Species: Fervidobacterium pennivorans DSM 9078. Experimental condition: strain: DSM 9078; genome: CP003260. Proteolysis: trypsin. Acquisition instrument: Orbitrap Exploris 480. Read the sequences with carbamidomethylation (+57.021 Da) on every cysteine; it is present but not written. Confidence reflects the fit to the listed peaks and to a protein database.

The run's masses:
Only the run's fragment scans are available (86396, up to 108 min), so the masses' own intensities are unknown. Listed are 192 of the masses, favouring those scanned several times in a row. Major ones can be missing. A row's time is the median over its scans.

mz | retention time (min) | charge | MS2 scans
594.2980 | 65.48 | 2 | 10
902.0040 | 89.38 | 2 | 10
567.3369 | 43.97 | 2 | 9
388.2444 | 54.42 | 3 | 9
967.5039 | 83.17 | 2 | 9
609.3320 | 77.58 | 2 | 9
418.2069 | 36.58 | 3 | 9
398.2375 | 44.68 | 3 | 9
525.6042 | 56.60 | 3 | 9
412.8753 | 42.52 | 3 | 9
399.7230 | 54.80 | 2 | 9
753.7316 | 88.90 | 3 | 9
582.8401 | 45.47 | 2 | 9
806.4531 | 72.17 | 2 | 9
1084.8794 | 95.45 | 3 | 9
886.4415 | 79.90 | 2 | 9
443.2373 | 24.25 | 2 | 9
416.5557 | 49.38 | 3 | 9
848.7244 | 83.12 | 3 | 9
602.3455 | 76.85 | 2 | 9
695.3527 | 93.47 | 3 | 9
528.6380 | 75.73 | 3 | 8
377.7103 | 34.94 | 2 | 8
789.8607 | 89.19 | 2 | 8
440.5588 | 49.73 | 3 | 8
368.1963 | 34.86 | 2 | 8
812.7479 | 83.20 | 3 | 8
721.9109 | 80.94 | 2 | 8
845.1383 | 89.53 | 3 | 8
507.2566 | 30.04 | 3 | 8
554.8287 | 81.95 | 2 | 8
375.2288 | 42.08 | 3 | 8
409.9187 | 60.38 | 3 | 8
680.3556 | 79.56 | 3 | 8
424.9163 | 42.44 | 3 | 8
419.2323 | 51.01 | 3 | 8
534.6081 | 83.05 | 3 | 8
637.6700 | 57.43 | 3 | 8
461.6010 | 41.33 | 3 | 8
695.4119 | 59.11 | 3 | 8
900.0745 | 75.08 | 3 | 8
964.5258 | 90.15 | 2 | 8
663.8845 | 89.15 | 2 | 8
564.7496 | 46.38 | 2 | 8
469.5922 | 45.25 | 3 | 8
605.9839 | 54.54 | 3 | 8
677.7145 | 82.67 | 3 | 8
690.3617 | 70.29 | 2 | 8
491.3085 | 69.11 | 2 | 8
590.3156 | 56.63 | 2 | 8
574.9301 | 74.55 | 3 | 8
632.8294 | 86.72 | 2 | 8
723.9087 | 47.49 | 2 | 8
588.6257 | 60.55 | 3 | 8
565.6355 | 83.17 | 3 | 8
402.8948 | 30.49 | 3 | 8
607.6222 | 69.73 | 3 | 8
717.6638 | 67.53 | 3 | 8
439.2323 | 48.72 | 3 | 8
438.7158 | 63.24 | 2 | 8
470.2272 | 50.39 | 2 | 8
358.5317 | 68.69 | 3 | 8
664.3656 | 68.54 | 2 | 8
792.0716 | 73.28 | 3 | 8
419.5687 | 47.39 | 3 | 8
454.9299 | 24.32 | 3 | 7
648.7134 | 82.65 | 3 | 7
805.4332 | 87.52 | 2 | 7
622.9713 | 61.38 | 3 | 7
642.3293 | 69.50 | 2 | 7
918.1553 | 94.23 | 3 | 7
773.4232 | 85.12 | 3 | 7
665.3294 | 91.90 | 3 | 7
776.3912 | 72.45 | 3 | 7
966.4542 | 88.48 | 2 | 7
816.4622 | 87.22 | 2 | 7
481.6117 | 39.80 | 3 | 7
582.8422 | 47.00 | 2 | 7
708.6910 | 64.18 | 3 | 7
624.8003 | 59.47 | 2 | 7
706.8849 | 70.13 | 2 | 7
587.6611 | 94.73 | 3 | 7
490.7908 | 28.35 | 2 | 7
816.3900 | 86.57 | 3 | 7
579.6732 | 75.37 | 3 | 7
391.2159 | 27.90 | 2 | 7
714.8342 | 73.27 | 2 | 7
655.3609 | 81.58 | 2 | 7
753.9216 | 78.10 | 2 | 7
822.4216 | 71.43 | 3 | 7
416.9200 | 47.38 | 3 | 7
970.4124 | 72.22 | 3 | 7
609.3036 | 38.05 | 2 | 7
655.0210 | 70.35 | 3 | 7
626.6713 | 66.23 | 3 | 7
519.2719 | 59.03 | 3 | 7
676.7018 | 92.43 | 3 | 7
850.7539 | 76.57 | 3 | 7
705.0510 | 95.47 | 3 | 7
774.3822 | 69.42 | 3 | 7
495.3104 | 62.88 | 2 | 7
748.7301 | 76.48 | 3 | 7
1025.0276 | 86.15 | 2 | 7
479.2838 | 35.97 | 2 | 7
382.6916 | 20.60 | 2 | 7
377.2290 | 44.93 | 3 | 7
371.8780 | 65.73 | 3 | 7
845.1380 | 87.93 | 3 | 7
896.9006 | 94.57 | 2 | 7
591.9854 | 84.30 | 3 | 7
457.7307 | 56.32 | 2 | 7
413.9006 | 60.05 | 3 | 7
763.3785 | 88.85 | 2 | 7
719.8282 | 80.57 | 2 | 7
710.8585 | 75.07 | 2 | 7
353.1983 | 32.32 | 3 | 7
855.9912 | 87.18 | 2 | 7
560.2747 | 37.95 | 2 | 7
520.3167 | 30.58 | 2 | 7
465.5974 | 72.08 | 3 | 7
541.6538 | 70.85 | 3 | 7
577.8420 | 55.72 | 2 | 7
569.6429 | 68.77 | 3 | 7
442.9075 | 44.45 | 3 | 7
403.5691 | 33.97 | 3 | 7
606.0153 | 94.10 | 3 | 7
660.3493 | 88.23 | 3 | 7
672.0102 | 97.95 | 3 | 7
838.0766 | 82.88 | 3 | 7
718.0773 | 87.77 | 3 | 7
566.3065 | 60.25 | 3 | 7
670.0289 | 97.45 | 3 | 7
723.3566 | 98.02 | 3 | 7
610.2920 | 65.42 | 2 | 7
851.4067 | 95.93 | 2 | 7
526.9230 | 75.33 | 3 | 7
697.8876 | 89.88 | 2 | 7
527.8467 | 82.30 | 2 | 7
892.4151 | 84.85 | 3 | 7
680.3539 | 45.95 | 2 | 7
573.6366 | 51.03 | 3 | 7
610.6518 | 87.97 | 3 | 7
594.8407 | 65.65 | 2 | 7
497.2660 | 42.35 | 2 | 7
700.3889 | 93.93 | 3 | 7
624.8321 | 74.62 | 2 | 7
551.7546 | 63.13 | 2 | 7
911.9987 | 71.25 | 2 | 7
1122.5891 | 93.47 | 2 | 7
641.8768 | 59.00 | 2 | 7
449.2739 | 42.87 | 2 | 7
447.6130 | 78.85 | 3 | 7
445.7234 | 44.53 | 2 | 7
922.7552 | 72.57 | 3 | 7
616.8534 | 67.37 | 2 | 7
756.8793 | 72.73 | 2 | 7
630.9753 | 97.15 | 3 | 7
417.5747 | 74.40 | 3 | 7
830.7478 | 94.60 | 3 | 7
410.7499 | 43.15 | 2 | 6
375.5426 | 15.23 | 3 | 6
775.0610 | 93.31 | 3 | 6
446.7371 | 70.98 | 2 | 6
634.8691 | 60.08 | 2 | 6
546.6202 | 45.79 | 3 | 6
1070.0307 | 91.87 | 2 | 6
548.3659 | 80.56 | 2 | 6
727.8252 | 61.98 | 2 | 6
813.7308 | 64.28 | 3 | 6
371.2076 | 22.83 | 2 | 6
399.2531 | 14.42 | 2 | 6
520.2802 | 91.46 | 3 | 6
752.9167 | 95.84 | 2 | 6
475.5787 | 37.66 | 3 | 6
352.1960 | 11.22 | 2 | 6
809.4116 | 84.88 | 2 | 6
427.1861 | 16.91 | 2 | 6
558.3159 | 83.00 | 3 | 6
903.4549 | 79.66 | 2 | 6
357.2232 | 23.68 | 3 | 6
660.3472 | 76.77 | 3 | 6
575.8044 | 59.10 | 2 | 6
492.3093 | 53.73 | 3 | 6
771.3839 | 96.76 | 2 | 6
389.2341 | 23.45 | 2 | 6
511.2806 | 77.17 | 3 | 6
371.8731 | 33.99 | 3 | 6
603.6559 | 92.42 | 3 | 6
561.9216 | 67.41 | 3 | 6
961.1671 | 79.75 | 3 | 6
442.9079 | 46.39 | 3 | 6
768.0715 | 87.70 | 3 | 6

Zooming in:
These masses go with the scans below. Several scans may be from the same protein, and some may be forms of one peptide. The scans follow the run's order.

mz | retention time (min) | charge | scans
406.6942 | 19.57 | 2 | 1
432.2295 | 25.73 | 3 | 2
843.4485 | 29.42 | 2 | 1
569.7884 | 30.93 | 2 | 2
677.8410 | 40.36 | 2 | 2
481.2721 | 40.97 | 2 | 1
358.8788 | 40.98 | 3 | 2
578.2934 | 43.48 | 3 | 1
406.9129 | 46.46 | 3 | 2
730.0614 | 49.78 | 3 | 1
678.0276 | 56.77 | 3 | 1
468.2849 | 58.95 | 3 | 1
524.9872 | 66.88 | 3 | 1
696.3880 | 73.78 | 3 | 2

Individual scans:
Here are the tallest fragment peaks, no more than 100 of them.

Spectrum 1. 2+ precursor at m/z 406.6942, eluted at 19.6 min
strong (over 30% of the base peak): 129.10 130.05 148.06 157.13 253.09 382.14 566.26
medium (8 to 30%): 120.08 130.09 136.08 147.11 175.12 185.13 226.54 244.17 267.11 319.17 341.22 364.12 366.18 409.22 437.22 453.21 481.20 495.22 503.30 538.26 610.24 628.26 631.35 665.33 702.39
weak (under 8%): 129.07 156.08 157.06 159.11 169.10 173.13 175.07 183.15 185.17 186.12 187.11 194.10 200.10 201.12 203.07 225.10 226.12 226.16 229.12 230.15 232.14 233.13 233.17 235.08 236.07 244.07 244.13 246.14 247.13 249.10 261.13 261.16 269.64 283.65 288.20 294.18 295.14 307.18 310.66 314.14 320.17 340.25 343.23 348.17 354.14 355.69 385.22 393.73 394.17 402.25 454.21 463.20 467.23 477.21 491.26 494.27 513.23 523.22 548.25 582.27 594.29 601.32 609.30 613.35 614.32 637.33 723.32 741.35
Candidate: ALDHEVE (prob. 99%)
Protein: Ribonuclease Y (rny, H9UDW2)
Annotation:
mz,ion
157.13,a2
148.06,y1
382.14,DHE internal
566.26,b5
130.05,y1-H2O
185.13,b2
495.22,y4-H2O
481.20,DHEV internal
437.22,b4
538.26,a5
366.18,LDH internal
628.26,y5
409.22,a4
665.33,b6
610.24,y5-H2O
364.12,DHE-H2O internal
741.35,y6
637.33,a6
513.23,y4
548.25,b5-H2O
229.12,y2-H2O
247.13,y2

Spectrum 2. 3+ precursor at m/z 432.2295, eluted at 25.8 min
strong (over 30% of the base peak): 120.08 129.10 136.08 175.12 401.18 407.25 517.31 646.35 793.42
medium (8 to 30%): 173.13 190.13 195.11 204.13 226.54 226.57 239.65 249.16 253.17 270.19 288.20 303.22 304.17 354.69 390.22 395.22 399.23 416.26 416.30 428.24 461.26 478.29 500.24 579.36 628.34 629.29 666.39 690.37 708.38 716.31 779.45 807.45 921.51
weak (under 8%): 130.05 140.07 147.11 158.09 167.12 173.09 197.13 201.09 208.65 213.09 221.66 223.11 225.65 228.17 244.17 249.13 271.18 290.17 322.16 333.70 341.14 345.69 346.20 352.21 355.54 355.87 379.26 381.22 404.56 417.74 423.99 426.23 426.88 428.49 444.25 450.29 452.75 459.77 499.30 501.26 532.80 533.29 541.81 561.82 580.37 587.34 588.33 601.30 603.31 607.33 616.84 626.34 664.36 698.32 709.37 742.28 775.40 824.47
Candidate: REDVESYIKR (prob. 99%)
Protein: Ribonuclease Y (rny, H9UDW2)
Annotation:
mz,ion
175.12,y1
136.08,imm. Y
401.18,b3
500.24,b4
666.39,y5
579.36,y4
629.29,b5
303.22,y2
716.31,b6
416.30,y3
158.09,y1-NH3
333.70,y5++
601.30,a5
426.23,p-H2O+++
208.65,y3++

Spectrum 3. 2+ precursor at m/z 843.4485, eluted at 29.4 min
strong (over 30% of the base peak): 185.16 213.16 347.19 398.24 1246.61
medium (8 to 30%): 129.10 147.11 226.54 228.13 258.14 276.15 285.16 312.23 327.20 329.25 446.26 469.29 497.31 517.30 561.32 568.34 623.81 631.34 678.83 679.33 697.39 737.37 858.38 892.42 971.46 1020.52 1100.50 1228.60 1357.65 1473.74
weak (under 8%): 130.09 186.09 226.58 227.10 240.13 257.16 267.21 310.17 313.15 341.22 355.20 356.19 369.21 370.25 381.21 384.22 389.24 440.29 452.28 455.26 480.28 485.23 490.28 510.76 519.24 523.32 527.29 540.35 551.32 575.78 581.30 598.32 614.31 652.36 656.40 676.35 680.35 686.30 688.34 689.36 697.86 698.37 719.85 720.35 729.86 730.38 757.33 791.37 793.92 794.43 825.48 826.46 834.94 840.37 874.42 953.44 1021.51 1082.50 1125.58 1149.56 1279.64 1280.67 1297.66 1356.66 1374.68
Candidate: VIVQPEKTDDATIEK (prob. 99%)
Protein: Ribonuclease Y (rny, H9UDW2)
Annotation:
mz,ion
1246.61,y11
213.16,b2
185.16,a2
228.13,VQ internal
623.81,y11++
679.33,y12-NH3++
312.23,b3
129.10,y1-H2O
276.15,y2
147.11,y1
258.14,y2-H2O
678.83,y12-H2O++
1357.65,y12-NH3
892.42,y8
1020.52,y9
561.32,y5
737.37,y13++
1473.74,y13
1228.60,y11-H2O
440.29,b4
389.24,y3
130.09,y1-NH3
676.35,y6
355.20,PEK internal
341.22,IVQ internal
1149.56,y10
227.10,PE internal
686.30,PEKTDD internal
1279.64,b12-H2O
1356.66,y12-H2O
490.28,y4
1374.68,y12
1125.58,b10
791.37,y7
1297.66,b12
793.92,y14++
834.94,p-NH3++
510.76,y9++
874.42,y8-H2O

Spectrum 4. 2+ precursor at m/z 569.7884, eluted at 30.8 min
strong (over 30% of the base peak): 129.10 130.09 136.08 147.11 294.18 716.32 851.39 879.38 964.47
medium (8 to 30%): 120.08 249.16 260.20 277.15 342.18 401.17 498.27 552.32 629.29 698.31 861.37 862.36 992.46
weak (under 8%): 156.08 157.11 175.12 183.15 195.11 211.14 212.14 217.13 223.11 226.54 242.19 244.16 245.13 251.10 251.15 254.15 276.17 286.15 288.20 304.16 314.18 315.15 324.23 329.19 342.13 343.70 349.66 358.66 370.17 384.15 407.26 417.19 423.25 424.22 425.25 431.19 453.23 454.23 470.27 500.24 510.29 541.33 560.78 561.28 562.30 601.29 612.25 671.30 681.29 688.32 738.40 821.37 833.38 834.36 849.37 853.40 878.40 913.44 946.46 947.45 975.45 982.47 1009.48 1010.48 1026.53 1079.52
Compared with scan 2, this peptide measures about 156.10 Da lighter. Shared peaks include that scan's b4, b5 and b6. Moved by the same mass: that scan's y2 to 147.11 (y1 here), y3 to 260.20 (y2 here), y4 to 423.25 (y3 here), y5 to 510.29 (y4 here).
Candidate: REDVESYIK (prob. 99%)
Protein: Ribonuclease Y (rny, H9UDW2)
Annotation:
mz,ion
879.38,b7
136.08,imm. Y
147.11,y1
716.32,b6
129.10,y1-H2O
851.39,a7
130.09,y1-NH3
964.47,a8
992.46,b8
629.29,b5
698.31,b6-H2O
260.20,y2
249.16,YI-CO internal
277.15,YI internal
861.37,b7-H2O
862.36,b7-NH3
500.24,b4
561.28,p-NH3++
510.29,y4
688.32,a6
242.19,y2-H2O
560.78,p-H2O++
349.66,b6-H2O++
601.29,a5
223.11,SY-CO internal
358.66,b6++
738.40,y6
286.15,b2
423.25,y3
251.10,SY internal
384.15,b3-NH3
315.15,b5++
612.25,b5-NH3
431.19,b7-H2O++
982.47,y8

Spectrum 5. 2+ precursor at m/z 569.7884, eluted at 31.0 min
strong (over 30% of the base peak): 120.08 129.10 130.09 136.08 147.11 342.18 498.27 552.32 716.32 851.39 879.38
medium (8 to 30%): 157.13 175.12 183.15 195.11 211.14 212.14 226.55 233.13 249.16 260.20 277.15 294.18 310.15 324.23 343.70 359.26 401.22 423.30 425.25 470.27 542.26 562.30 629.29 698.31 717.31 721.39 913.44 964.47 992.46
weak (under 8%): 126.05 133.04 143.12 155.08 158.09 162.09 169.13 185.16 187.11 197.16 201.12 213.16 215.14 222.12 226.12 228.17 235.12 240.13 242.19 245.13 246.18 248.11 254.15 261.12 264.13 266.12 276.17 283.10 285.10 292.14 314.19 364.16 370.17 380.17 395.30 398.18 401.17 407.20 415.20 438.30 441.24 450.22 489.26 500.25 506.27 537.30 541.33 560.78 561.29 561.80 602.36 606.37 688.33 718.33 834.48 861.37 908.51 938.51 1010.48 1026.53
Same precursor as scan 4 and at about the same time. Shared peaks include scan 4's b4, b5, b6, b7, b8, y1 and y2.
Candidate: REDVESYIK (prob. 95%)
Protein: Ribonuclease Y (rny, H9UDW2)
Annotation:
mz,ion
129.10,y1-H2O
136.08,imm. Y
147.11,y1
879.38,b7
130.09,y1-NH3
716.32,b6
851.39,a7
964.47,a8
992.46,b8
260.20,y2
698.31,b6-H2O
629.29,b5
861.37,b7-H2O
242.19,y2-H2O
500.25,b4

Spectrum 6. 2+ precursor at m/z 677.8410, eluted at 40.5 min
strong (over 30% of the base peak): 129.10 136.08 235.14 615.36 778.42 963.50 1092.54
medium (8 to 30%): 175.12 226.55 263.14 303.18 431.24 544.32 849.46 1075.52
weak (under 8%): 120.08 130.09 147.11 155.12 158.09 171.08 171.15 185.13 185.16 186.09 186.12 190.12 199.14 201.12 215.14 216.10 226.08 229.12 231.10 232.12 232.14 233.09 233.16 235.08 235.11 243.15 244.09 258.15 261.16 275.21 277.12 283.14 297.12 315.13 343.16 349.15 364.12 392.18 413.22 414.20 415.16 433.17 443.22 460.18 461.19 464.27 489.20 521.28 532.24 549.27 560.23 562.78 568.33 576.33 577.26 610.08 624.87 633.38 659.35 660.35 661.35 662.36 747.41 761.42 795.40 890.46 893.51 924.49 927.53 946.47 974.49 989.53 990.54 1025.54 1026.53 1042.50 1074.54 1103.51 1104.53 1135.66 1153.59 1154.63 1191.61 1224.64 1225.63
Candidate: YVENAYAIQAGR (prob. 99%)
Protein: Ribonuclease Y (rny, H9UDW2)
Annotation:
mz,ion
136.08,imm. Y
235.14,a2
1092.54,y10
778.42,y7
615.36,y6
963.50,y9
263.14,b2
849.46,y8
544.32,y5
431.24,y4
175.12,y1
1075.52,y10-NH3
303.18,y3
1074.54,y10-H2O
315.13,ENA internal
244.09,EN internal
577.26,b5
232.14,y2
229.12,VE internal
392.18,b3
1191.61,y11
297.12,ENA-H2O internal
226.08,EN-H2O internal
349.15,NAY internal
946.47,y9-NH3
560.23,b5-NH3
158.09,y1-NH3
201.12,VE-CO internal
343.16,VEN internal
185.13,AI internal
186.09,NA internal
549.27,a5
489.20,b4-NH3
216.10,EN-CO internal

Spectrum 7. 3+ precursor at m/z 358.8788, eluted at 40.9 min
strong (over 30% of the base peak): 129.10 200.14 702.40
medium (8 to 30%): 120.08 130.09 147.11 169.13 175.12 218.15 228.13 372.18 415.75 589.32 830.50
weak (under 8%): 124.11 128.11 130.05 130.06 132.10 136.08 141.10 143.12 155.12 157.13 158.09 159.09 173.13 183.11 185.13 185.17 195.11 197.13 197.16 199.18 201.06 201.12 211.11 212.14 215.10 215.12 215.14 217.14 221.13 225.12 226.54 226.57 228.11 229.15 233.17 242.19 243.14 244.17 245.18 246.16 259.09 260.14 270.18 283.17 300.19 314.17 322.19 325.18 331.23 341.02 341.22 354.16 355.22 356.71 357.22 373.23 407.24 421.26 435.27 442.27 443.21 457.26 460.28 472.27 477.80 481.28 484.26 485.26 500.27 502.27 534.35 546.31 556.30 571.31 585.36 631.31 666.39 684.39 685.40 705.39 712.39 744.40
Candidate: LMKLEEIAK (prob. 99%)
Protein: Ribonuclease Y (rny, H9UDW2)
Annotation:
mz,ion
129.10,y1-H2O
200.14,y2-H2O
702.40,y6
147.11,y1
218.15,y2
130.09,y1-NH3
372.18,LEE internal
415.75,y7++
589.32,y5
830.50,y7
460.28,y4
407.24,y7-NH3++
217.14,a2
481.28,y8++
331.23,y3
373.23,b3
684.39,y6-H2O
485.26,LEEI internal
571.31,y5-H2O
442.27,y4-H2O
201.12,y2-NH3
443.21,EEIA internal
500.27,KLEE internal
744.40,b6
354.16,LEE-H2O internal
502.27,MKLE internal
355.22,b3-H2O
472.27,y8-H2O++
314.17,EIA internal

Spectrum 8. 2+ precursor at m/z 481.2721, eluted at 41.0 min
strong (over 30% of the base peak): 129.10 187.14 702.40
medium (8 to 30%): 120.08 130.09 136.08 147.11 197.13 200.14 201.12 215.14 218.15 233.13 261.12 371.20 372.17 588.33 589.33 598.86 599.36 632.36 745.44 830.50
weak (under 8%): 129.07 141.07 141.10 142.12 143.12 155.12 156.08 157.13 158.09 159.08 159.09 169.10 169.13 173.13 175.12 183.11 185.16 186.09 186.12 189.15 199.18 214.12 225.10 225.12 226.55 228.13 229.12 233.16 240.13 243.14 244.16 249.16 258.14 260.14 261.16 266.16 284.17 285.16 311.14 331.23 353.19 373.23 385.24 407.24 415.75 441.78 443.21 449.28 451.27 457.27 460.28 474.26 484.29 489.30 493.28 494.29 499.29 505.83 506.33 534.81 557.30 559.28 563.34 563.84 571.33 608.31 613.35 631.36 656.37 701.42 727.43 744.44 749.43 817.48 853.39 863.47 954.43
Against scan 7, this peptide measures about 113.08 Da lighter. Recurring here: scan 7's y1, y2, y3, y4, y6, y7 and y7++. Moved by the same mass: that scan's b3 to 260.14 (b2 here).
Candidate: MKLEEIAK (prob. 99%)
Protein: Ribonuclease Y (rny, H9UDW2)
Annotation:
mz,ion
129.10,y1-H2O
702.40,y6
147.11,y1
130.09,y1-NH3
200.14,y2-H2O
830.50,y7
201.12,y2-NH3
218.15,y2
415.75,y7++
260.14,b2
331.23,y3
460.28,y4
407.24,y7-NH3++

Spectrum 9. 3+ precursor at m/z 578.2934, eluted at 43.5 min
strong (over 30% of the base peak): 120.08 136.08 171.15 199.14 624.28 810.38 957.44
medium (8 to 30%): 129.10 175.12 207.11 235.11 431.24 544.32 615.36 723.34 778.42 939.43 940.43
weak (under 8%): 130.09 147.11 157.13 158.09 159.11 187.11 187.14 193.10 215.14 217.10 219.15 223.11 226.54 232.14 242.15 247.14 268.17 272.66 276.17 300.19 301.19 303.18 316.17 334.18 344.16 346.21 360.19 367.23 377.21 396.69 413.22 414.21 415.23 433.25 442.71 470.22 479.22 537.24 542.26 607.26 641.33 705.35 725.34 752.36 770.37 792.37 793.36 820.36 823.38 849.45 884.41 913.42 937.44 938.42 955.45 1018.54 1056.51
Compared with scan 6, the neutral mass is about 378.19 Da heavier. Recurring here: scan 6's y1, y2, y3, y4, y5, y6, y7 and y8. Shifted by that mass: that scan's b2 to 641.33 (b5 here), b3 to 770.37 (b6 here), b5 to 955.45 (b8 here).
Candidate: SYKYVENAYAIQAGR (prob. 99%)
Protein: Ribonuclease Y (rny, H9UDW2)
Annotation:
mz,ion
136.08,imm. Y
615.36,y6
544.32,y5
778.42,y7
431.24,y4
175.12,y1
223.11,a2
303.18,y3
955.45,b8
938.42,b8-NH3
158.09,y1-NH3
414.21,y4-NH3
884.41,b7
272.66,y5++
770.37,b6
442.71,b7++
413.22,y4-H2O
232.14,y2
542.26,b4
641.33,b5
752.36,b6-H2O
937.44,b8-H2O
849.45,y8
Likely co-fragmented peptide: VVFSVSCTTR (2+, m/z 578.29): b2 199.14, y2 276.17, b3 346.21, y3 377.21, b4 433.25, y4 537.24, y5 624.28, y6 723.34, y7 810.38, y8 957.44, y9 1056.51

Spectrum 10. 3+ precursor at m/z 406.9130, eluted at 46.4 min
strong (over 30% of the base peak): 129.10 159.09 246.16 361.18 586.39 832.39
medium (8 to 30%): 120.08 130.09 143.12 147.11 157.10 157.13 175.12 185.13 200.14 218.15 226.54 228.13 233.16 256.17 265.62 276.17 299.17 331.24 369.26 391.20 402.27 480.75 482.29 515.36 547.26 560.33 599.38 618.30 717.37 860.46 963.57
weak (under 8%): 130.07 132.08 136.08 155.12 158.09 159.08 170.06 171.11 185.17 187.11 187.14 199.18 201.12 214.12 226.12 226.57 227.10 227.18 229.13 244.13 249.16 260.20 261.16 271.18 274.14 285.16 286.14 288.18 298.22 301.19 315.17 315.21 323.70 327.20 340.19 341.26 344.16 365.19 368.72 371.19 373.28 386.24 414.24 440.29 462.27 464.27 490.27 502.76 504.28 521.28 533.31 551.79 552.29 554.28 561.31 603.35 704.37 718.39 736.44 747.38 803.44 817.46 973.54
Candidate: VGVGGLHPEIIK (prob. 99%)
Protein: Ribonuclease Y (rny, H9UDW2)
Annotation:
mz,ion
129.10,a2
147.11,y1
228.13,GGL internal
256.17,b3
599.38,y5
130.09,y1-NH3
157.10,b2
963.57,y9
482.29,y9++
560.33,y11++
736.44,y6
327.20,VGGL internal
260.20,y2
365.19,GGLH internal
340.19,PEI internal
368.72,y6++
187.14,y3++
373.28,y3
214.12,GVG internal

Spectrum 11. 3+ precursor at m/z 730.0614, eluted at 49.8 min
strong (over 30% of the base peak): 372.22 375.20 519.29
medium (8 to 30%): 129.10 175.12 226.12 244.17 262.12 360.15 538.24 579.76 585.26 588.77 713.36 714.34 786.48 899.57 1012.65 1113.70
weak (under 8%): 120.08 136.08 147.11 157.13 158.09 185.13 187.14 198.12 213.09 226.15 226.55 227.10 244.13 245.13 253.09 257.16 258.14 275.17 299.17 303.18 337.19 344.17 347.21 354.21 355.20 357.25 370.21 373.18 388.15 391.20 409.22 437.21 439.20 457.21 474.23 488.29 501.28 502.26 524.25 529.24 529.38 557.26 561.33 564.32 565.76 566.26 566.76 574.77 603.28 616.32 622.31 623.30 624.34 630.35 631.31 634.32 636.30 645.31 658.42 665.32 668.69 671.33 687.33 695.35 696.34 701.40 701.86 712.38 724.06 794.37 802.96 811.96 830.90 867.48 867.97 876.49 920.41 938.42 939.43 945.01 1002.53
Against scan 1, this peptide measures about 1375.79 Da heavier. The peaks in common include scan 1's b2, b4, b5 and b6.
Candidate: ALDHEVEGSHTIIGAEILKR (prob. 99%)
Protein: Ribonuclease Y (rny, H9UDW2)
Annotation:
mz,ion
786.48,y7
899.57,y8
588.77,b11++
175.12,y1
579.76,b11-H2O++
1012.65,y9
538.24,b10++
1113.70,y10
157.13,a2
724.06,p-H2O+++
566.26,b5
636.30,b12-H2O++
938.42,b9
645.31,b12++
529.24,b10-H2O++
920.41,b9-H2O
876.49,y16++
811.96,y15++
867.97,y16-NH3++
867.48,y16-H2O++
409.22,a4
794.37,b7
665.32,b6
437.21,b4
1002.53,y18++
945.01,y17++
630.35,y17+++
185.13,b2
668.69,y18+++
802.96,y15-H2O++
529.38,y4
158.09,y1-NH3
658.42,y5

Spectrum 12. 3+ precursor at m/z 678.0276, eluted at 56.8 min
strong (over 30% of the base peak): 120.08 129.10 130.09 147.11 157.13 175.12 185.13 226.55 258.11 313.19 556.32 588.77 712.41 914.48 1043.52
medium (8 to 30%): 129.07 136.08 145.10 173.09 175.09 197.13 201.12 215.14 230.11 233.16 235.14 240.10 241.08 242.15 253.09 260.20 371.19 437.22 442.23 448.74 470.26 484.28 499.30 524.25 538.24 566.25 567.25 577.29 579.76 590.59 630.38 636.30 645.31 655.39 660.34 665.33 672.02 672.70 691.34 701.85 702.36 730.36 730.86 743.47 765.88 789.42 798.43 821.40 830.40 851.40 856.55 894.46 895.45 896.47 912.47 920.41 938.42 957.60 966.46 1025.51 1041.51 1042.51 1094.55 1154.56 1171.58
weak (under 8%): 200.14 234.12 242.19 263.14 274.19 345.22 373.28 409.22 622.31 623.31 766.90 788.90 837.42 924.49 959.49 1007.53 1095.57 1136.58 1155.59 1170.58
Compared with scan 11, the neutral mass is about 156.10 Da lighter. Recurring here: that scan's b2, b4, b5, b6, b9, b10++, b11++ and b12++. Shifted by that mass: scan 11's y4 to 373.28 (y3 here), y7 to 630.38 (y6 here), y8 to 743.47 (y7 here), y9 to 856.55 (y8 here), y10 to 957.60 (y9 here).
Candidate: ALDHEVEGSHTIIGAEILK (prob. 99%)
Protein: Ribonuclease Y (rny, H9UDW2)
Annotation:
mz,ion
157.13,a2
129.10,y1-H2O
147.11,y1
185.13,b2
258.11,GAE internal
588.77,b11++
130.09,y1-NH3
743.47,y7
260.20,y2
830.40,b16++
579.76,b11-H2O++
856.55,y8
630.38,y6
957.60,y9
566.25,b5
938.42,b9
765.88,b15++
371.19,IGAE internal
538.24,b10++
672.02,p-H2O+++
636.30,b12-H2O++
821.40,b16-H2O++
645.31,b12++
920.41,b9-H2O
730.86,b14++ iso1
730.36,b14++
701.85,b13++
242.15,IGA internal
798.43,y15++
789.42,y15-H2O++
851.40,b8
437.22,b4
665.33,b6
240.10,GAE-H2O internal
409.22,a4
373.28,y3
924.49,y17++
242.19,y2-H2O

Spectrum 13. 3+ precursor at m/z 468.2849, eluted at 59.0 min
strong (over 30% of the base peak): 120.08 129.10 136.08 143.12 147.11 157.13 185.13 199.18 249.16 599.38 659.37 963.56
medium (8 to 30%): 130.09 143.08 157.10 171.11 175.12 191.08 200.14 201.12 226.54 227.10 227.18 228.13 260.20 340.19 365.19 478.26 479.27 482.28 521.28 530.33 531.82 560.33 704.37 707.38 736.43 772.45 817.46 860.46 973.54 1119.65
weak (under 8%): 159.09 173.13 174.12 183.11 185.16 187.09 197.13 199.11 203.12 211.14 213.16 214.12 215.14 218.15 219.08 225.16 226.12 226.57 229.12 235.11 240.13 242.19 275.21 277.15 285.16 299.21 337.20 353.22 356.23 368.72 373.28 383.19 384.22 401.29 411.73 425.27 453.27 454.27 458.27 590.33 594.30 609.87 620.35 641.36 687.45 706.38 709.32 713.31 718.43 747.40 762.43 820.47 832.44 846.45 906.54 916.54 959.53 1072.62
Against scan 10, this peptide measures about 184.12 Da heavier. Recurring here: scan 10's y2, y3, y5, y6, y6++, y9, y9++ and y11++.
Candidate: IAVGVGGLHPEIIK (prob. 99%)
Protein: Ribonuclease Y (rny, H9UDW2)
Annotation:
mz,ion
129.10,y1-H2O
185.13,b2
157.13,a2
147.11,y1
599.38,y5
963.56,y9
130.09,y1-NH3
560.33,y11++
482.28,y9++
736.43,y6
228.13,AVG internal
1119.65,y11
260.20,y2
340.19,PEI internal
365.19,GGLH internal
531.82,y10++
906.54,y8
609.87,y12++
718.43,y6-H2O
373.28,y3
214.12,GVG internal
242.19,y2-H2O
453.27,PEII internal
368.72,y6++

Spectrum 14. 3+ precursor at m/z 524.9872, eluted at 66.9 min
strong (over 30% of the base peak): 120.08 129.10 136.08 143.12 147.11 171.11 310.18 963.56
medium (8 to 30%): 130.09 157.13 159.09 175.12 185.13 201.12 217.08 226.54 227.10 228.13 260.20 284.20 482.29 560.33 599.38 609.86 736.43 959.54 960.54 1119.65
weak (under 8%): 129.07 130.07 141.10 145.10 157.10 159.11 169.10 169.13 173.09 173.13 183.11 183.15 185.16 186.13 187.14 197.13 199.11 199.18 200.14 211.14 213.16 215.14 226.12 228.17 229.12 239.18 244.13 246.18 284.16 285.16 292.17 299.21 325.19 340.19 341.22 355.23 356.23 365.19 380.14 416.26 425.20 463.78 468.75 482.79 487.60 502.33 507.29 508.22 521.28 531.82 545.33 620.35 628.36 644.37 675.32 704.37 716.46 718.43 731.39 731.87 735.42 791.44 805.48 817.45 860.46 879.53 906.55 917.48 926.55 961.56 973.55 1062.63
Against scan 13, this peptide measures about 170.11 Da heavier. Shared peaks include scan 13's y6, y8, y9, y9++, y10++, y11, y11++ and y12++. Shifted by that mass: scan 13's b2 to 355.23 (b4 here).
Candidate: AVIAVGVGGLHPEIIK (prob. 99%)
Protein: Ribonuclease Y (rny, H9UDW2)
Annotation:
mz,ion
129.10,y1-H2O
143.12,a2
147.11,y1
171.11,b2
963.56,y9
130.09,y1-NH3
599.38,y5
560.33,y11++
1119.65,y11
736.43,y6
284.20,b3
228.13,AVG internal
609.86,y12++
482.29,y9++
260.20,y2
531.82,y10++
906.55,y8
355.23,b4
187.14,y3++
341.22,IAVG internal
1062.63,y10
365.19,GGLH internal
718.43,y6-H2O
340.19,PEI internal
416.26,y7-H2O++

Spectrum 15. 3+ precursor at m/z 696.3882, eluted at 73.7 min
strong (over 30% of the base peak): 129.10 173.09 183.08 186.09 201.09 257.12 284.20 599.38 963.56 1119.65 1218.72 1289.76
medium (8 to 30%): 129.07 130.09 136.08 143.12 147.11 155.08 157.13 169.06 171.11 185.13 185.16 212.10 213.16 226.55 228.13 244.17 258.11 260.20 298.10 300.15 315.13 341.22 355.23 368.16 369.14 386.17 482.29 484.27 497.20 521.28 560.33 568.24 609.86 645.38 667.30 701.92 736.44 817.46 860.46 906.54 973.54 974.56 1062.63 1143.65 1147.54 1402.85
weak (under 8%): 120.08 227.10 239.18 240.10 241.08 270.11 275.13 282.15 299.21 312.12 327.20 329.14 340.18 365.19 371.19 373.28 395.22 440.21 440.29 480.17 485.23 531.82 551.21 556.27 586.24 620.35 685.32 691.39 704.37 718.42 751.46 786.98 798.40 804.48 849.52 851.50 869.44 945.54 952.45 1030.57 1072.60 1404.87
Compared with scan 14, this peptide measures about 514.20 Da heavier. Recurring here: that scan's y8, y9, y9++, y10, y10++, y11, y11++ and y12++. Moved by the same mass: scan 14's b2 to 685.32 (b7 here), b3 to 798.40 (b8 here), b4 to 869.44 (b9 here).
Candidate: EAGQEAVIAVGVGGLHPEIIK (prob. 99%)
Protein: Ribonuclease Y (rny, H9UDW2)
Annotation:
mz,ion
1119.65,y11
963.56,y9
186.09,GQ internal
599.38,y5
173.09,a2
257.12,AGQ internal
284.20,AVI internal
1289.76,y13
1218.72,y12
129.10,y1-H2O
183.08,b2-H2O
201.09,b2
368.16,b4-H2O
147.11,y1
497.20,b5-H2O
560.33,y11++
736.44,y6
645.38,y13++
609.86,y12++
701.92,y14++
185.13,IA internal
1062.63,y10
906.54,y8
568.24,b6-H2O
386.17,b4
355.23,AVIA internal
300.15,EAV internal
315.13,GQE internal
369.14,b4-NH3
143.12,AV-CO internal
171.11,AV internal
260.20,y2
185.16,VI-CO internal
213.16,VI internal
1402.85,y14
130.09,y1-NH3
482.29,y9++
129.07,AG internal
341.22,IAVG internal
228.13,AVG internal
258.11,b3
157.13,IA-CO internal
667.30,b7-H2O
329.14,QEA internal
685.32,b7
786.98,y16++
327.20,AVGV internal
531.82,y10++
751.46,y15++
240.10,b3-H2O
869.44,b9
851.50,y17++
849.52,y7
718.42,y6-H2O
373.28,y3
798.40,b8
945.54,y9-H2O
227.10,PE internal
282.15,EAV-H2O internal

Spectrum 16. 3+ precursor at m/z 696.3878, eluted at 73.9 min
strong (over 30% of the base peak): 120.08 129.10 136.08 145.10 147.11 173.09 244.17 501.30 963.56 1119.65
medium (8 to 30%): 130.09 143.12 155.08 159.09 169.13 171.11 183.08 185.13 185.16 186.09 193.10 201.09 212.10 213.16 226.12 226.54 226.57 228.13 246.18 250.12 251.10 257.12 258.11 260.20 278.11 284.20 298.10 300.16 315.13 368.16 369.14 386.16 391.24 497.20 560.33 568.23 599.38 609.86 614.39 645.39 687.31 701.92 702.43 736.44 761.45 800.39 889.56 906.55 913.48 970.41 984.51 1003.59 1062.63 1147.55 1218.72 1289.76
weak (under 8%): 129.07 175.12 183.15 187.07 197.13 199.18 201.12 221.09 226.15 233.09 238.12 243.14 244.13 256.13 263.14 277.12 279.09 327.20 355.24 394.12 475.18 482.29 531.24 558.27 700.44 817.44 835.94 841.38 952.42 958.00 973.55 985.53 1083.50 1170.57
The same precursor as scan 15 and at about the same time. Shared peaks include scan 15's y10, y11, y11++, y12, y12++, y13, y13++ and y14++.
Candidate: EAGQEAVIAVGVGGLHPEIIK (prob. 99%)
Protein: Ribonuclease Y (rny, H9UDW2)
Annotation:
mz,ion
129.10,y1-H2O
1119.65,y11
147.11,y1
963.56,y9
173.09,a2
599.38,y5
130.09,y1-NH3
257.12,AGQ internal
201.09,b2
1218.72,y12
183.08,b2-H2O
1289.76,y13
497.20,b5-H2O
368.16,b4-H2O
284.20,AVI internal
560.33,y11++
645.39,y13++
258.11,b3
736.44,y6
906.55,y8
702.43,y14++ iso1
701.92,y14++
568.23,b6-H2O
369.14,b4-NH3
1062.63,y10
609.86,y12++
228.13,AVG internal
386.16,b4
260.20,y2
315.13,GQE internal
300.16,EAV internal
482.29,y9++
327.20,AVGV internal

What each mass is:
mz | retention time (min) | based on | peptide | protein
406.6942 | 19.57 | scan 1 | ALDHEVE | rny
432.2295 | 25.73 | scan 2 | REDVESYIKR | rny
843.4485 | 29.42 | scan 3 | VIVQPEKTDDATIEK | rny
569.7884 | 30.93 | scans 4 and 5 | REDVESYIK | rny
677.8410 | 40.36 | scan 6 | YVENAYAIQAGR | rny
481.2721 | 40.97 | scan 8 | MKLEEIAK | rny
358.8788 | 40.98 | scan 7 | LMKLEEIAK | rny
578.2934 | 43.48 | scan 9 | SYKYVENAYAIQAGR | rny
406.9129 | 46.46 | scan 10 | VGVGGLHPEIIK | rny
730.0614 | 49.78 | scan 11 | ALDHEVEGSHTIIGAEILKR | rny
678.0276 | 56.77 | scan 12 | ALDHEVEGSHTIIGAEILK | rny
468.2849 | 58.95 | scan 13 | IAVGVGGLHPEIIK | rny
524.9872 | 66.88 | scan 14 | AVIAVGVGGLHPEIIK | rny
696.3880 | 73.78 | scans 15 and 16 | EAGQEAVIAVGVGGLHPEIIK | rny

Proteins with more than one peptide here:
- Scans 1, 2, 3, 4, 5, 6, 7, 8, 9, 10, 11, 12, 13, 14, 15 and 16: 14 peptides of Ribonuclease Y (rny, H9UDW2). These scans cover residues 298-318, 370-389, 432-465 and 469-483 of its 517 residues.